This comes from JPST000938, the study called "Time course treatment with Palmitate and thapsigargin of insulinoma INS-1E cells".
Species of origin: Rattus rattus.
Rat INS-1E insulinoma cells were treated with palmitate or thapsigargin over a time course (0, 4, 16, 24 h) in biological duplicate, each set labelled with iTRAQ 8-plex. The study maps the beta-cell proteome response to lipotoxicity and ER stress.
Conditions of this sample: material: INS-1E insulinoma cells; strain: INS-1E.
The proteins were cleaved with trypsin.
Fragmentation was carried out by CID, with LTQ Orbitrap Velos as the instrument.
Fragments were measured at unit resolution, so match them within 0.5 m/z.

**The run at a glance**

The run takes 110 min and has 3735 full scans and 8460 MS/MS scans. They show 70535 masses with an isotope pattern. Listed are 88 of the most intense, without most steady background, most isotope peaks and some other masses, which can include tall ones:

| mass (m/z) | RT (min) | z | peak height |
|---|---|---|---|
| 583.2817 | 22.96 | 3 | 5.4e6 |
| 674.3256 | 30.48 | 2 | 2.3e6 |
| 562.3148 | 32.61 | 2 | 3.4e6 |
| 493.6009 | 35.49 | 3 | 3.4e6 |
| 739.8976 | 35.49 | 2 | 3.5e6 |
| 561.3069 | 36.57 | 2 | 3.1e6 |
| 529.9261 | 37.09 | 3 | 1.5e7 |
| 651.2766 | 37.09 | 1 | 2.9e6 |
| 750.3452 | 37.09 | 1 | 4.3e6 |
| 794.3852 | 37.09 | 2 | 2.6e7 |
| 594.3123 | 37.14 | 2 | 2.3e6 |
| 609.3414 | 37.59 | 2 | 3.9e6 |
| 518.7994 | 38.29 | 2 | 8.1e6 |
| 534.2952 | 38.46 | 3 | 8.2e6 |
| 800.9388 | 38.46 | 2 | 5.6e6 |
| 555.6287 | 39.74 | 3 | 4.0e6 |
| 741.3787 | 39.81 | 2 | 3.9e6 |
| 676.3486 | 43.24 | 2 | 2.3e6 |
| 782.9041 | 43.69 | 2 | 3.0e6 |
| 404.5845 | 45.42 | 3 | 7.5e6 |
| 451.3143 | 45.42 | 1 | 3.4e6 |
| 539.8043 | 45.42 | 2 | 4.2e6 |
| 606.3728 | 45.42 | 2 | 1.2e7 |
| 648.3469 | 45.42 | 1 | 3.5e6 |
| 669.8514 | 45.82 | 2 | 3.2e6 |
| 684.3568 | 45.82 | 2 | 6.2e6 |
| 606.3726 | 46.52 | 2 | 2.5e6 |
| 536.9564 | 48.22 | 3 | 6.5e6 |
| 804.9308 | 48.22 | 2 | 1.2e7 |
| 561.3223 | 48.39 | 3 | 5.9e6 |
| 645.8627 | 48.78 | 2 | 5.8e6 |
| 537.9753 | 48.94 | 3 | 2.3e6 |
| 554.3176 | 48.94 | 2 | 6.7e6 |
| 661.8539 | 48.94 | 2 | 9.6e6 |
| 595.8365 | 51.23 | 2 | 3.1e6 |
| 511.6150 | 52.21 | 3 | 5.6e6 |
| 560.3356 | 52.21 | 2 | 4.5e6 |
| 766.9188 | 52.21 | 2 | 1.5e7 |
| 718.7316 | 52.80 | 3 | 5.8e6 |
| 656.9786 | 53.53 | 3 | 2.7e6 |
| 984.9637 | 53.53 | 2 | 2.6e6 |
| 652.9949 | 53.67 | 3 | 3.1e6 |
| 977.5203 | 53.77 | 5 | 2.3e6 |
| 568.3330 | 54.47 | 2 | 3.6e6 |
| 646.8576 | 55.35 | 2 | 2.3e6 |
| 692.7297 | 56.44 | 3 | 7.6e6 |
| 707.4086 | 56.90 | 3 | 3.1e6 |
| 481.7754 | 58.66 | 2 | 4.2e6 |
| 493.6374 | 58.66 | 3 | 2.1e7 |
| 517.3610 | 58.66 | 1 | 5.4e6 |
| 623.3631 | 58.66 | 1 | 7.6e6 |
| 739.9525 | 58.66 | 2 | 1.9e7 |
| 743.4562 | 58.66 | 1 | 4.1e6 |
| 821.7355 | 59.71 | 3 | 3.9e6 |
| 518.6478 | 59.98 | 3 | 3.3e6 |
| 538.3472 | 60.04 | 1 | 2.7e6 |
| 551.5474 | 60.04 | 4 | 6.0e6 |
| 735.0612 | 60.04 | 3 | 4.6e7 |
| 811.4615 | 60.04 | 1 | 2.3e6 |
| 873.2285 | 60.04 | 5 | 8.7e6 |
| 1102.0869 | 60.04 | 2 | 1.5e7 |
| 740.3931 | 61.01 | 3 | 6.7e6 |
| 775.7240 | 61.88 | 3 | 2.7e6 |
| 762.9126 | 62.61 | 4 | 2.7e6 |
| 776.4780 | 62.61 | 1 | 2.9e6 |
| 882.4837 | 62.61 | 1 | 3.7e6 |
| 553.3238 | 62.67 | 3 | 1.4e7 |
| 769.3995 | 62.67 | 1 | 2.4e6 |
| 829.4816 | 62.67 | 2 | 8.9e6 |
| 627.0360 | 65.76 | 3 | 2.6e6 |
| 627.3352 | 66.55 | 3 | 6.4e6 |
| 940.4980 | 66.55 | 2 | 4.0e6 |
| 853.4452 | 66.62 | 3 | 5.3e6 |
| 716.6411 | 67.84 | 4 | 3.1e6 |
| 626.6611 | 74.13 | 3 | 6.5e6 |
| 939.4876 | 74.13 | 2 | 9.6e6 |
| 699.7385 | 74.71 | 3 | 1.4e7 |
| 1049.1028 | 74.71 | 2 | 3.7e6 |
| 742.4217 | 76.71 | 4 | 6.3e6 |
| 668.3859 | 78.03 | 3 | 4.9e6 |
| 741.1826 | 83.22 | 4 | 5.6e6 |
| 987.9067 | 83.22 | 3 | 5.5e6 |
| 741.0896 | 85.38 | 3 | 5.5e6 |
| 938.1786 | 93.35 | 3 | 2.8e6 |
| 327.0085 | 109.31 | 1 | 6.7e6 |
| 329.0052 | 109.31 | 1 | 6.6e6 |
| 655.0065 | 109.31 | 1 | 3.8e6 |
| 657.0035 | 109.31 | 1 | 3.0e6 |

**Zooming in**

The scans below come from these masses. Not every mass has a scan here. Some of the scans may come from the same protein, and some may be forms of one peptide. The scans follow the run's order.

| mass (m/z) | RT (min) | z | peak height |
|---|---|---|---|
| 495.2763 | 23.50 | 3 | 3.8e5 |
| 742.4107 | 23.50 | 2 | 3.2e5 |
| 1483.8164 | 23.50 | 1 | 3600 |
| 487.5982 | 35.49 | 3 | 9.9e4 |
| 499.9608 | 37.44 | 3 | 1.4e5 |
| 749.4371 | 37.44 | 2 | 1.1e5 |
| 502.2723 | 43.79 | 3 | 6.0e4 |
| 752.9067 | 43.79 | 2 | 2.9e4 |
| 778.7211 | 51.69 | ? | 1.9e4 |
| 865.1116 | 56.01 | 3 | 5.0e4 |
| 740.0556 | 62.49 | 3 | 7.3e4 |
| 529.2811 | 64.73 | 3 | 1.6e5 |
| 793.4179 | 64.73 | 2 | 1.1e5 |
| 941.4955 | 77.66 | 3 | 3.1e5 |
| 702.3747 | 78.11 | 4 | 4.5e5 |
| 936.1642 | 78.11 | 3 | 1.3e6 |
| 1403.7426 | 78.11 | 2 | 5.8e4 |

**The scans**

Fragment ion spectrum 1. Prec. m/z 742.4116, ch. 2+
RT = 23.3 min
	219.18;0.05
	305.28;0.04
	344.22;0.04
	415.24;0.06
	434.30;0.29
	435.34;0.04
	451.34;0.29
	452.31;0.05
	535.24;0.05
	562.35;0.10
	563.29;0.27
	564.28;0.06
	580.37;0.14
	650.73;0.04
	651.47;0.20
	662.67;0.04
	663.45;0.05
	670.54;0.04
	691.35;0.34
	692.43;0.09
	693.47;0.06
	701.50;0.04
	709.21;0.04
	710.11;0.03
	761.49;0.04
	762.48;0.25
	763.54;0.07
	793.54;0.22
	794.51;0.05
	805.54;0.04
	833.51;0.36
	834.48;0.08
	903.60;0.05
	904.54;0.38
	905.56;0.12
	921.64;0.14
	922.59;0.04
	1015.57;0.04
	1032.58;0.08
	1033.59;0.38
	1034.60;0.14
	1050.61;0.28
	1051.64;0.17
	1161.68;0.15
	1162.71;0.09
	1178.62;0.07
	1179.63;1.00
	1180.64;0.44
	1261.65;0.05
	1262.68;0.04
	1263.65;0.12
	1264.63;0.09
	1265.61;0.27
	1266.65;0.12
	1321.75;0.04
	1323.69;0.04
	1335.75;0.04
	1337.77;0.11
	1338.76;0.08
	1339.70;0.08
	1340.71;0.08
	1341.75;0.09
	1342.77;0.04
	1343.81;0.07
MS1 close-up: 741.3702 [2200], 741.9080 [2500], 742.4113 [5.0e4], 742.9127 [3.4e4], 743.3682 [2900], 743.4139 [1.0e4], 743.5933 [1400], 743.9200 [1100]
Leading candidate: [iTRAQ8plex]-EEQAAAEK[iTRAQ8plex]
Probability: 99%
Source protein: Small ribosomal subunit protein uS2 (Rpsa, P38983, Rattus norvegicus)
Peak annotations: 434.30 [b1], 435.34 [b1 13C], 451.34 [y1], 452.31 [y1 13C], 535.24 [a2], 562.35 [y2-H2O], 563.29 [b2], 564.28 [b2 13C], 580.37 [y2], 651.47 [y3], 663.45 [a3], 691.35 [b3], 692.43 [b3 13C], 762.48 [b4], 763.54 [b4 13C], 793.54 [y5], 794.51 [y5 13C], 805.54 [a5], 833.51 [b5], 834.48 [b5 13C], 903.60 [y6-H2O], 904.54 [b6], 905.56 [b6 13C], 921.64 [y6], 922.59 [y6 13C], 1015.57 [b7-H2O], 1032.58 [y7-H2O], 1033.59 [b7], 1034.60 [b7 13C], 1050.61 [y7], 1051.64 [y7 13C]

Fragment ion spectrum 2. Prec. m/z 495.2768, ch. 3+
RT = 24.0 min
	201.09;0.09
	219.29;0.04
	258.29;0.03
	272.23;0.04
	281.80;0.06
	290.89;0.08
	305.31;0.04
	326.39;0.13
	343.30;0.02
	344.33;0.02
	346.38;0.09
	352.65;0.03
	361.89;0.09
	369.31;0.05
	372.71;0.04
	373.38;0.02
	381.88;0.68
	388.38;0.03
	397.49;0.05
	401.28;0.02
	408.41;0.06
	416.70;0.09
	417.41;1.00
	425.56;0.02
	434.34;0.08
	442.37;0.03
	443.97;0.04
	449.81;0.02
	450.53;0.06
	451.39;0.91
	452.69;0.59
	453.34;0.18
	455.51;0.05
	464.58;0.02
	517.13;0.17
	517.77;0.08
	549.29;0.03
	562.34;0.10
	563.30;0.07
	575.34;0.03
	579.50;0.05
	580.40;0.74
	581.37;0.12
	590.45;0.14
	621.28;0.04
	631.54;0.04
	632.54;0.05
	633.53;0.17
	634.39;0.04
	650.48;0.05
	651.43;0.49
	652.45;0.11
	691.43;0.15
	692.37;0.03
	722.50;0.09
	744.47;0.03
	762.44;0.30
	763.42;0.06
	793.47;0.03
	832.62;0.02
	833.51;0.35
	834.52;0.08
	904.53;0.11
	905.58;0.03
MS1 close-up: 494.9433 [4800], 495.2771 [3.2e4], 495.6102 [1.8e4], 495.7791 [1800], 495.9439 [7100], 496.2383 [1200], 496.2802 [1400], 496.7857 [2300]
Same neutral mass as scan 1, in a different charge state. Recurring here: that scan's b3, b4, b5, b6, y1, y2, y3 and y5.
Leading candidate: [iTRAQ8plex]-EEQAAAEK[iTRAQ8plex]
Probability: 99%
Source protein: Small ribosomal subunit protein uS2 (Rpsa, P38983, Rattus norvegicus)
Peak annotations: 326.39 [y3(2+)], 346.38 [b3(2+)], 361.89 [y4(2+)], 381.88 [b4(2+)], 397.49 [y5(2+)], 417.41 [b5(2+)], 451.39 [y1], 452.69 [b6(2+)], 517.13 [b7(2+) or y7-H2O(2+)], 562.34 [y2-H2O], 580.40 [y2], 581.37 [y2 13C], 633.53 [y3-H2O], 651.43 [y3], 652.45 [y3 13C], 691.43 [b3], 692.37 [b3 13C], 722.50 [y4], 744.47 [b4-H2O], 762.44 [b4], 763.42 [b4 13C], 793.47 [y5], 833.51 [b5], 834.52 [b5 13C], 904.53 [b6], 905.58 [b6 13C]

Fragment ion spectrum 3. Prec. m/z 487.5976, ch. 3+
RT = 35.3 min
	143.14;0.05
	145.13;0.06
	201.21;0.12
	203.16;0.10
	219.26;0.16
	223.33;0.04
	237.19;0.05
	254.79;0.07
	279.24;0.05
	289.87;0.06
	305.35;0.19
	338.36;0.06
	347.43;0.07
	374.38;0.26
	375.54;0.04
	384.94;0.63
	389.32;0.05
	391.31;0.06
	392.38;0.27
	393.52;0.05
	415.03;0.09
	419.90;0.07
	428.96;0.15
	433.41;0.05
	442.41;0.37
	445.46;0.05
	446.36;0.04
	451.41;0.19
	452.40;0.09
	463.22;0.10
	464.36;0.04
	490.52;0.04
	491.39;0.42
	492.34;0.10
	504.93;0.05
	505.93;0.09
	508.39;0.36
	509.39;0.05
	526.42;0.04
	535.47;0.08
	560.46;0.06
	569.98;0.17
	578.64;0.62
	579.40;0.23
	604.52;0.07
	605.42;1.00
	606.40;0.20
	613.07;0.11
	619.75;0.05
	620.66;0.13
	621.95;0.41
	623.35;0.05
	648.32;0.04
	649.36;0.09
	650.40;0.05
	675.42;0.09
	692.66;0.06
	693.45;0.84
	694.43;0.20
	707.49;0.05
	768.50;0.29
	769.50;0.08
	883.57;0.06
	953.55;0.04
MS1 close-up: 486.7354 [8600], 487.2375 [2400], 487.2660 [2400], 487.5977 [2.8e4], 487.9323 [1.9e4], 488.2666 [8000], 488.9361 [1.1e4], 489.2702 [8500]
Leading candidate: not identified

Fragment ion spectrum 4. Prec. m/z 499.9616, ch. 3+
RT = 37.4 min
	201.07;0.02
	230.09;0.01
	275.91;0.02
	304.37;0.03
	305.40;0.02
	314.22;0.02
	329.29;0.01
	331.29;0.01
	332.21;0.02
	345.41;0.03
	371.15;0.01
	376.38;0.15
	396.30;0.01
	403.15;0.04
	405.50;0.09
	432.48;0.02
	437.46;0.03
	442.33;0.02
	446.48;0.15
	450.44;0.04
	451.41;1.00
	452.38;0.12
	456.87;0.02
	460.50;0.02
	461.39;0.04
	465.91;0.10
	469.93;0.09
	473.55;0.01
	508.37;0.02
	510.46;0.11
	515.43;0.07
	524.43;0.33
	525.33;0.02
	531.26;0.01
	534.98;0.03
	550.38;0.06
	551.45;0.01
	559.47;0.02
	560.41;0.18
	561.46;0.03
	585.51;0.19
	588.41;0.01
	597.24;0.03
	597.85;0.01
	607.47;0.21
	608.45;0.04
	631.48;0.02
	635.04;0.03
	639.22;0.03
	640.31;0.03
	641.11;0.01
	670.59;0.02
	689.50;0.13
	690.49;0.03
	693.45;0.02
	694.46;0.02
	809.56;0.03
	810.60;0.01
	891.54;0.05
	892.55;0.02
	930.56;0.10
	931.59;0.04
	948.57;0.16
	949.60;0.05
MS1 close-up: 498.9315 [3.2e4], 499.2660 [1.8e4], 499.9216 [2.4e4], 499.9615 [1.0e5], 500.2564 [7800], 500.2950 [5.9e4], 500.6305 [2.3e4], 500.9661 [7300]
Leading candidate: [iTRAQ8plex]-ALAEN[Deamidated]SGVK[iTRAQ8plex]
Probability: 98%
Source protein: T-complex protein 1 subunit theta (Cct8, D4ACB8, Rattus norvegicus)
Peak annotations: 275.91 [y2(2+)], 304.37 [y3(2+)], 345.41 [b4(2+)], 376.38 [b1], 405.50 [y5(2+)], 437.46 [b6-H2O(2+)], 446.48 [b6(2+)], 451.41 [y1], 452.38 [y1 13C], 465.91 [b7-H2O(2+)], 469.93 [y6(2+)], 515.43 [b8-H2O(2+)], 524.43 [b8(2+)], 550.38 [y2], 551.45 [y2 13C], 560.41 [b3], 561.46 [b3 13C], 607.47 [y3], 608.45 [y3 13C], 689.50 [b4], 690.49 [b4 13C], 809.56 [y5], 810.60 [y5 13C], 891.54 [b6], 892.55 [b6 13C], 930.56 [b7-H2O], 931.59 [b7-H2O 13C], 948.57 [b7], 949.60 [b7 13C]

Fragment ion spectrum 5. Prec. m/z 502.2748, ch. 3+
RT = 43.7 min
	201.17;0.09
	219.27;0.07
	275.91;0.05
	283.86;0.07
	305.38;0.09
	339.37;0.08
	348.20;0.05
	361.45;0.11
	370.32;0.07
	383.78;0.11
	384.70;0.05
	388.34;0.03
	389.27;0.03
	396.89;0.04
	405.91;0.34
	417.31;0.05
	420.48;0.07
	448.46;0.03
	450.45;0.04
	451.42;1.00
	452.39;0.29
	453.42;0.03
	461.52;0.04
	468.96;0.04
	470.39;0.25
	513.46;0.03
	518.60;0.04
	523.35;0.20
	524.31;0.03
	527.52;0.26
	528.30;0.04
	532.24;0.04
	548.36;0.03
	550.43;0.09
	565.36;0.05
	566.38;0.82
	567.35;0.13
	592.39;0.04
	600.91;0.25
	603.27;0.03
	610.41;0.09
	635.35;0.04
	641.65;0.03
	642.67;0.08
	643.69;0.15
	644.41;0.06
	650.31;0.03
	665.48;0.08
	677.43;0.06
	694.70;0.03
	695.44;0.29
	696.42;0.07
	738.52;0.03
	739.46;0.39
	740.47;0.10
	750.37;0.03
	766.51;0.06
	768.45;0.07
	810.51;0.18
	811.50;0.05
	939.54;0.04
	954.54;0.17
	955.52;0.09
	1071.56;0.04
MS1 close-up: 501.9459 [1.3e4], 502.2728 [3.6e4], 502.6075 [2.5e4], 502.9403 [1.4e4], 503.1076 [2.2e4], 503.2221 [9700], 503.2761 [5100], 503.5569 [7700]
Leading candidate: [iTRAQ8plex]-FASEAEDK[iTRAQ8plex]
Probability: 99%
Source protein: Leucine--tRNA ligase, cytoplasmic (Lars1, Q5PPJ6, Rattus norvegicus)
Peak annotations: 361.45 [b4-H2O(2+)], 370.32 [b4(2+)], 383.78 [y4(2+)], 405.91 [b5(2+)], 448.46 [y5(2+)], 451.42 [y1], 470.39 [b6(2+)], 523.35 [b2], 524.31 [b2 13C], 527.52 [y7(2+)], 548.36 [y2-H2O], 566.38 [y2], 567.35 [y2 13C], 592.39 [b3-H2O], 610.41 [b3], 677.43 [y3-H2O], 695.44 [y3], 696.42 [y3 13C], 739.46 [b4], 740.47 [b4 13C], 766.51 [y4], 810.51 [b5], 811.50 [b5 13C], 939.54 [b6]

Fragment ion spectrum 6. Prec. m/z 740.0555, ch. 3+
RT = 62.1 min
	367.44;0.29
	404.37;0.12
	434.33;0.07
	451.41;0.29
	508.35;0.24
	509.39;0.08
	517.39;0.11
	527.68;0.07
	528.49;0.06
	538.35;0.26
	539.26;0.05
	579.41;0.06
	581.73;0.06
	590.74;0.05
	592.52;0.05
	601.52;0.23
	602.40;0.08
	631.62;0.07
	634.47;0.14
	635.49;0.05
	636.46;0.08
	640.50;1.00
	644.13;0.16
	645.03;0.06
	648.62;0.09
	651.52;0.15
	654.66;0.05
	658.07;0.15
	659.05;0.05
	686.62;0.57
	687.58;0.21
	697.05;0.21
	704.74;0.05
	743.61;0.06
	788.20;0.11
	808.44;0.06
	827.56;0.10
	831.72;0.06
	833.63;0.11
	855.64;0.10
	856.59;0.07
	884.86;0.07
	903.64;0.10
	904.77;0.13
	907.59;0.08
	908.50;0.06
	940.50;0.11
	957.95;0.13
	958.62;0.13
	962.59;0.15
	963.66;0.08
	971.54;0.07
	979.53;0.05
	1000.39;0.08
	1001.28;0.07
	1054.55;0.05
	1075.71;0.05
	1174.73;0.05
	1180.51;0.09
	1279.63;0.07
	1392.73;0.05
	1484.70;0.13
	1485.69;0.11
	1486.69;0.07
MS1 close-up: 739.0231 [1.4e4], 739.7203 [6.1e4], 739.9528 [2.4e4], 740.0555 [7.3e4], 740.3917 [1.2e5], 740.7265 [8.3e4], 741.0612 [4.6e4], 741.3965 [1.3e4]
Leading candidate: [iTRAQ8plex]-M[Oxidation]GVTC[Carbamidomethyl]VSQMPVAEGK[iTRAQ8plex]
Probability: 55%
Other candidates: [iTRAQ8plex]-MGVTC[Carbamidomethyl]VSQM[Oxidation]PVAEGK[iTRAQ8plex] - 30%
Source protein: Mediator of RNA polymerase II transcription subunit 20 (Med20, Q5XIE9, Rattus norvegicus)
Peak annotations, assuming the first: 404.37 [y5(2+)], 434.33 [y1-NH3], 451.41 [y1], 508.35 [y2], 592.52 [b8(2+)], 658.07 [b9(2+)], 855.64 [y13(2+)], 904.77 [y6], 940.50 [a6]

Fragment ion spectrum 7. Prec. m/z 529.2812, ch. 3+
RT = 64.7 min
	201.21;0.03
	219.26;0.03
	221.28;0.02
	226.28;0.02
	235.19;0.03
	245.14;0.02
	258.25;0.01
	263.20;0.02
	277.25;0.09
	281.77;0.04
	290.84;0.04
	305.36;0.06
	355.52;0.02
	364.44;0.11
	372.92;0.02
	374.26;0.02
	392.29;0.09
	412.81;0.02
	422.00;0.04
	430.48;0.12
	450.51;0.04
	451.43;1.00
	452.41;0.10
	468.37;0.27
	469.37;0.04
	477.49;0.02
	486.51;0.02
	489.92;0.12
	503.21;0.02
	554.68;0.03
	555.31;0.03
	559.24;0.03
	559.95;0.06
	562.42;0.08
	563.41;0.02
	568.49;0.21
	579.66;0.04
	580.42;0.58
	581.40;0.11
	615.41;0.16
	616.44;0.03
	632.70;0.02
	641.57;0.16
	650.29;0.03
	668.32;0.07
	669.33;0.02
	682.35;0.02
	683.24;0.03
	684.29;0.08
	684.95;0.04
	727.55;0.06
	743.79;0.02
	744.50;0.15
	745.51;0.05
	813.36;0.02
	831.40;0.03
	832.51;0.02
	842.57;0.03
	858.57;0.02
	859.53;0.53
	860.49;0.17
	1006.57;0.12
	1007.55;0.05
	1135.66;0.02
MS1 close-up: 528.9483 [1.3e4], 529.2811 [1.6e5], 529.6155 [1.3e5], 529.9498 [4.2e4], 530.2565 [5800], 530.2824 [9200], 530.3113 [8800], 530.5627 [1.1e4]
Leading candidate: [iTRAQ8plex]-YFEDFEK[iTRAQ8plex]
Probability: 99%
Source protein: DNA polymerase beta (Polb, P06766, Rattus norvegicus)
Peak annotations: 290.84 [y2(2+)], 364.44 [y3(2+)], 430.48 [b4(2+)], 451.43 [y1], 452.41 [y1 13C], 468.37 [b1], 469.37 [b1 13C], 486.51 [y5(2+)], 562.42 [y2-H2O], 563.41 [y2-H2O 13C], 568.49 [b6(2+)], 580.42 [y2], 581.40 [y2 13C], 615.41 [b2], 616.44 [b2 13C], 727.55 [y3], 744.50 [b3], 745.51 [b3 13C], 842.57 [y4], 859.53 [b4], 860.49 [b4 13C], 1006.57 [b5], 1007.55 [b5 13C], 1135.66 [b6]

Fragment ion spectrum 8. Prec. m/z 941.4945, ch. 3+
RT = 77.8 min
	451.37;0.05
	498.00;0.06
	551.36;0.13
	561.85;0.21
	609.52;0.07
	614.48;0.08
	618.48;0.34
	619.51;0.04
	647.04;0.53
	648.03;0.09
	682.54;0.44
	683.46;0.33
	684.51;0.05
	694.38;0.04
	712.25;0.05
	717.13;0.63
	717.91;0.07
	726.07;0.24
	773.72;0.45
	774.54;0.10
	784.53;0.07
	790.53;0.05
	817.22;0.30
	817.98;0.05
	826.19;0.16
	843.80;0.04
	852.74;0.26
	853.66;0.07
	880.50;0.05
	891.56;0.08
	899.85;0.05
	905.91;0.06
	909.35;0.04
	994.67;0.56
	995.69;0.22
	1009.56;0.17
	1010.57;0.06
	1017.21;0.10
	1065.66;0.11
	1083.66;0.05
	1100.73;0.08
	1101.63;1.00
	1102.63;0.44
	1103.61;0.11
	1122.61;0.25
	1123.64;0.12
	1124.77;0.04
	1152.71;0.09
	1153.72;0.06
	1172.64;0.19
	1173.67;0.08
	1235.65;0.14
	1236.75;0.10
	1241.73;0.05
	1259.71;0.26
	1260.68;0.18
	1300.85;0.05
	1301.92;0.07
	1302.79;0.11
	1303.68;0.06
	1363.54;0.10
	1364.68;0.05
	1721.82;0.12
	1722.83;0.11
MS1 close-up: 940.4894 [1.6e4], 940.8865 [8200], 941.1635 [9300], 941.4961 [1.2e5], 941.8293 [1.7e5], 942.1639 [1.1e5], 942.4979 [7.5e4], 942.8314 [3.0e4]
Leading candidate: [iTRAQ8plex]-ELM[Oxidation]GEEILGASLSAP[Oxidation]LTC[Carbamidomethyl]YK[iTRAQ8plex]
Probability: 60%
Source protein: Leucine--tRNA ligase, cytoplasmic (Lars1, Q5PPJ6, Rattus norvegicus), if the peptide is right
Peak annotations: 451.37 [y1], 551.36 [y6(2+)], 561.85 [b7(2+)], 614.48 [y2], 618.48 [b8(2+)], 647.04 [b9(2+)], 682.54 [b10(2+)], 694.38 [b3], 717.13 [b11-H2O(2+)], 726.07 [b11(2+)], 773.72 [b12-H2O(2+)], 817.22 [b13-H2O(2+)], 826.19 [b13(2+)], 852.74 [b14-H2O(2+)], 880.50 [b5], 1009.56 [b6], 1010.57 [b6 13C], 1083.66 [y6-H2O], 1101.63 [y6], 1102.63 [y6 13C], 1122.61 [b7], 1123.64 [b7 13C], 1172.64 [y7], 1173.67 [y7 13C], 1235.65 [b8], 1236.75 [b8 13C], 1241.73 [y8-H2O], 1259.71 [y8], 1260.68 [y8 13C], 1721.82 [b14], 1722.83 [b14 13C]

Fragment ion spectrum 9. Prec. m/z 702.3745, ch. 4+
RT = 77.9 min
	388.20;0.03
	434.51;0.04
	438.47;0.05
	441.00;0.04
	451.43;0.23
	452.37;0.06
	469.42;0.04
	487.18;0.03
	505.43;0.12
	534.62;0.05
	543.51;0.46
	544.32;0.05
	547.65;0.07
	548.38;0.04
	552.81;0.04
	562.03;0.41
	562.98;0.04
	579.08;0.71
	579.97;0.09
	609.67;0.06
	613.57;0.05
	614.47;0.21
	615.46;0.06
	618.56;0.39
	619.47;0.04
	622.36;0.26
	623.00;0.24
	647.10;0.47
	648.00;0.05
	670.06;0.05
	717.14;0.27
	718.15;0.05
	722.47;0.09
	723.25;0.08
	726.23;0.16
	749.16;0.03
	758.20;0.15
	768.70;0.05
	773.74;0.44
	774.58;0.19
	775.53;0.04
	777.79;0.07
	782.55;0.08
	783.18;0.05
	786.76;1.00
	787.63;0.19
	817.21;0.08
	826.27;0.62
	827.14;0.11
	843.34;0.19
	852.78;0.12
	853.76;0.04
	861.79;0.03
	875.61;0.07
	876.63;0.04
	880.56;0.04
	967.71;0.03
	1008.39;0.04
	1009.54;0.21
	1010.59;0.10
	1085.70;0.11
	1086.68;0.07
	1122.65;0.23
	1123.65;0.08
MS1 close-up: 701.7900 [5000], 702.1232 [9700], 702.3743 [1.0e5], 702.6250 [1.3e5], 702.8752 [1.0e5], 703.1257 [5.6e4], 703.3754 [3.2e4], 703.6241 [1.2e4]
Leading candidate: [iTRAQ8plex]-ELM[Oxidation]GEEILGASLSAPLTC[Carbamidomethyl]YK[iTRAQ8plex]
Probability: 99%
Source protein: Leucine--tRNA ligase, cytoplasmic (Lars1, Q5PPJ6, Rattus norvegicus)
Peak annotations: 451.43 [y1], 452.37 [y1 13C], 505.43 [b6(2+)], 543.51 [y6(2+)], 562.03 [b7(2+)], 579.08 [y7(2+)], 614.47 [y2], 615.46 [y2 13C], 618.56 [b8(2+)], 622.36 [y8(2+)], 647.10 [b9(2+)], 717.14 [b11-H2O(2+)], 722.47 [y10(2+)], 726.23 [b11(2+)], 758.20 [y11(2+)], 773.74 [b12-H2O(2+)], 782.55 [b12(2+)], 786.76 [y12(2+)], 817.21 [b13-H2O(2+)], 826.27 [b13(2+)], 843.34 [y13(2+)], 852.78 [b14-H2O(2+)], 875.61 [y4], 876.63 [y4 13C], 880.56 [b5], 1009.54 [b6], 1010.59 [b6 13C], 1085.70 [y6], 1086.68 [y6 13C], 1122.65 [b7], 1123.65 [b7 13C]

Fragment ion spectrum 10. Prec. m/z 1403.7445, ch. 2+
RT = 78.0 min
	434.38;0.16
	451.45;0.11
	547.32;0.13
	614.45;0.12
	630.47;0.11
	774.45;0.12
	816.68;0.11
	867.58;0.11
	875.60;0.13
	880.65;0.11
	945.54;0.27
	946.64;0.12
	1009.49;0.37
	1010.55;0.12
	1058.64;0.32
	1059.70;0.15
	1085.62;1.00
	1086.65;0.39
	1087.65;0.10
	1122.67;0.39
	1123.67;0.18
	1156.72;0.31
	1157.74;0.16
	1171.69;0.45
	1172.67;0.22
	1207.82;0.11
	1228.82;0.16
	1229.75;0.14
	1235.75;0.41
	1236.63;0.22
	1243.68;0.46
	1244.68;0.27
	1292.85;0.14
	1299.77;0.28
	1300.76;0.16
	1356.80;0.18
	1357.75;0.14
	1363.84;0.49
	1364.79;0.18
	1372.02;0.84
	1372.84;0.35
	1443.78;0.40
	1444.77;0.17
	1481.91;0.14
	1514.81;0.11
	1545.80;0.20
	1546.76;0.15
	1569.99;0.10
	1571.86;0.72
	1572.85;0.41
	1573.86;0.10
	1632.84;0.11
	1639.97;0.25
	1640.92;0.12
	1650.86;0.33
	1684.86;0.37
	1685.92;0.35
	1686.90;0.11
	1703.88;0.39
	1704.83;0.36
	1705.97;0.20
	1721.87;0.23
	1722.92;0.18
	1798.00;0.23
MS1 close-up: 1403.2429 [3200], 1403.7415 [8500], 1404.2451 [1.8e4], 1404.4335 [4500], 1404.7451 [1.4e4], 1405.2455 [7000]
The same neutral mass as scan 9, in a different charge state and at about the same time. The peaks in common include scan 9's b6, b7, y1, y2, y4 and y6.
Leading candidate: [iTRAQ8plex]-ELM[Oxidation]GEEILGASLSAPLTC[Carbamidomethyl]YK[iTRAQ8plex]
Probability: 99%
Source protein: Leucine--tRNA ligase, cytoplasmic (Lars1, Q5PPJ6, Rattus norvegicus)
Peak annotations: 434.38 [b1 or y1-NH3], 451.45 [y1], 547.32 [b2], 614.45 [y2], 774.45 [y3], 875.60 [y4], 1009.49 [b6], 1010.55 [b6 13C], 1085.62 [y6], 1086.65 [y6 13C], 1122.67 [b7], 1123.67 [b7 13C], 1156.72 [y7], 1157.74 [y7 13C], 1235.75 [b8], 1236.63 [b8 13C], 1243.68 [y8], 1244.68 [y8 13C], 1356.80 [y9], 1357.75 [y9 13C], 1363.84 [b10], 1364.79 [b10 13C], 1443.78 [y10], 1444.77 [y10 13C], 1514.81 [y11], 1545.80 [b12-H2O], 1546.76 [b12-H2O 13C], 1571.86 [y12], 1572.85 [y12 13C], 1632.84 [b13-H2O], 1650.86 [b13], 1684.86 [y13], 1685.92 [y13 13C], 1703.88 [b14-H2O], 1704.83 [b14-H2O 13C], 1721.87 [b14], 1722.92 [b14 13C], 1798.00 [y14]

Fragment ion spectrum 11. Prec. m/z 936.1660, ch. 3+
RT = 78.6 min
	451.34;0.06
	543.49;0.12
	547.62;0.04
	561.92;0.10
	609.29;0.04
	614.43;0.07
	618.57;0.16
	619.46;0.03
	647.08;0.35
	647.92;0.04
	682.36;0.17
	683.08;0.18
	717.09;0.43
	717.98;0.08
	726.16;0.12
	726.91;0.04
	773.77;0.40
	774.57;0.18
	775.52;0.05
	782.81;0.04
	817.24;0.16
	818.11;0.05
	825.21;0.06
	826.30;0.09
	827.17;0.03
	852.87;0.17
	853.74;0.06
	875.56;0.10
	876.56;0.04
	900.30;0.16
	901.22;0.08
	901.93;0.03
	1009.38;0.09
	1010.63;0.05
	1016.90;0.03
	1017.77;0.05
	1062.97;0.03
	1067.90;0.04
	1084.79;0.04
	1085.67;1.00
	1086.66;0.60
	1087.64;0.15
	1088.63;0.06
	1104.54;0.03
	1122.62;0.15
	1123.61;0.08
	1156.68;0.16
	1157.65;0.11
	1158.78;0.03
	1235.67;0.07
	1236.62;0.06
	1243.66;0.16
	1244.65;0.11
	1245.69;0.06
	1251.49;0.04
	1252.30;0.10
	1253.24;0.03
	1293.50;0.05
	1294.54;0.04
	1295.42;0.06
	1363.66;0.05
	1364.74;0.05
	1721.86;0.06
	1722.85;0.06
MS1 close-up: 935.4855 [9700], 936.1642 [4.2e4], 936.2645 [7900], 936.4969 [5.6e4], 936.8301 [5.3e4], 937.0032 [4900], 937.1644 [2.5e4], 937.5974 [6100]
The same neutral mass as scan 10, at another charge. The peaks in common include that scan's b10, b14, y1, y2, y4, y6, y7 and y8.
Leading candidate: [iTRAQ8plex]-ELM[Oxidation]GEEILGASLSAPLTC[Carbamidomethyl]YK[iTRAQ8plex]
Probability: 99%
Source protein: Leucine--tRNA ligase, cytoplasmic (Lars1, Q5PPJ6, Rattus norvegicus)
Peak annotations: 451.34 [y1], 543.49 [y6(2+)], 561.92 [b7(2+)], 614.43 [y2], 618.57 [b8(2+)], 647.08 [b9(2+)], 682.36 [b10(2+)], 717.09 [b11-H2O(2+)], 726.16 [b11(2+)], 773.77 [b12-H2O(2+)], 817.24 [b13-H2O(2+)], 826.30 [b13(2+)], 875.56 [y4], 876.56 [y4 13C], 1009.38 [b6], 1085.67 [y6], 1086.66 [y6 13C], 1104.54 [b7-H2O], 1122.62 [b7], 1123.61 [b7 13C], 1156.68 [y7], 1157.65 [y7 13C], 1235.67 [b8], 1236.62 [b8 13C], 1243.66 [y8], 1244.65 [y8 13C], 1363.66 [b10], 1364.74 [b10 13C], 1721.86 [b14], 1722.85 [b14 13C]

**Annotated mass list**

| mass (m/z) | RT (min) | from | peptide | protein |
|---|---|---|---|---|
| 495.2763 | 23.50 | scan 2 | [iTRAQ8plex]-EEQAAAEK[iTRAQ8plex] | Rpsa |
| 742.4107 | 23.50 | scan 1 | [iTRAQ8plex]-EEQAAAEK[iTRAQ8plex] | Rpsa |
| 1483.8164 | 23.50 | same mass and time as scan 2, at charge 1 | [iTRAQ8plex]-EEQAAAEK[iTRAQ8plex] | Rpsa |
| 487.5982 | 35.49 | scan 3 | unknown | - |
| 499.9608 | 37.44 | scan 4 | [iTRAQ8plex]-ALAEN[Deamidated]SGVK[iTRAQ8plex] | Cct8 |
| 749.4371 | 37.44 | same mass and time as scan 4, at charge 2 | [iTRAQ8plex]-ALAEN[Deamidated]SGVK[iTRAQ8plex] | Cct8 |
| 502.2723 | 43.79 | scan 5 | [iTRAQ8plex]-FASEAEDK[iTRAQ8plex] | Lars1 |
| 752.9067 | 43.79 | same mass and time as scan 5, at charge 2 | [iTRAQ8plex]-FASEAEDK[iTRAQ8plex] | Lars1 |
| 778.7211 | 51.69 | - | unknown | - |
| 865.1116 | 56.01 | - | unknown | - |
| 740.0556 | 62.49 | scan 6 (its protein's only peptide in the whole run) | [iTRAQ8plex]-M[Oxidation]GVTC[Carbamidomethyl]VSQMPVAEGK[iTRAQ8plex] (site uncertain) | Med20 (rests on one peptide) |
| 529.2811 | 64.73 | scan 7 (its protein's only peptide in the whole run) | [iTRAQ8plex]-YFEDFEK[iTRAQ8plex] | Polb (rests on one peptide) |
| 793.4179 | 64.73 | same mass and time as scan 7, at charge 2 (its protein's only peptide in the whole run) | [iTRAQ8plex]-YFEDFEK[iTRAQ8plex] | Polb (rests on one peptide) |
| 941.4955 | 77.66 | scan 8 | [iTRAQ8plex]-ELM[Oxidation]GEEILGASLSAP[Oxidation]LTC[Carbamidomethyl]YK[iTRAQ8plex] (uncertain) | Lars1, if the peptide is right |
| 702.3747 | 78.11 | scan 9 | [iTRAQ8plex]-ELM[Oxidation]GEEILGASLSAPLTC[Carbamidomethyl]YK[iTRAQ8plex] | Lars1 |
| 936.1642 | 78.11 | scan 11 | [iTRAQ8plex]-ELM[Oxidation]GEEILGASLSAPLTC[Carbamidomethyl]YK[iTRAQ8plex] | Lars1 |
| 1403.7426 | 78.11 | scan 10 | [iTRAQ8plex]-ELM[Oxidation]GEEILGASLSAPLTC[Carbamidomethyl]YK[iTRAQ8plex] | Lars1 |

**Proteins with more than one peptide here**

- Scans 5, 9, 10 and 11: 2 peptides of Leucine--tRNA ligase, cytoplasmic (Lars1, Q5PPJ6, Rattus norvegicus). These scans cover residues 353-372 and 1042-1049 of its 1178 residues. Scan 8 may belong here too.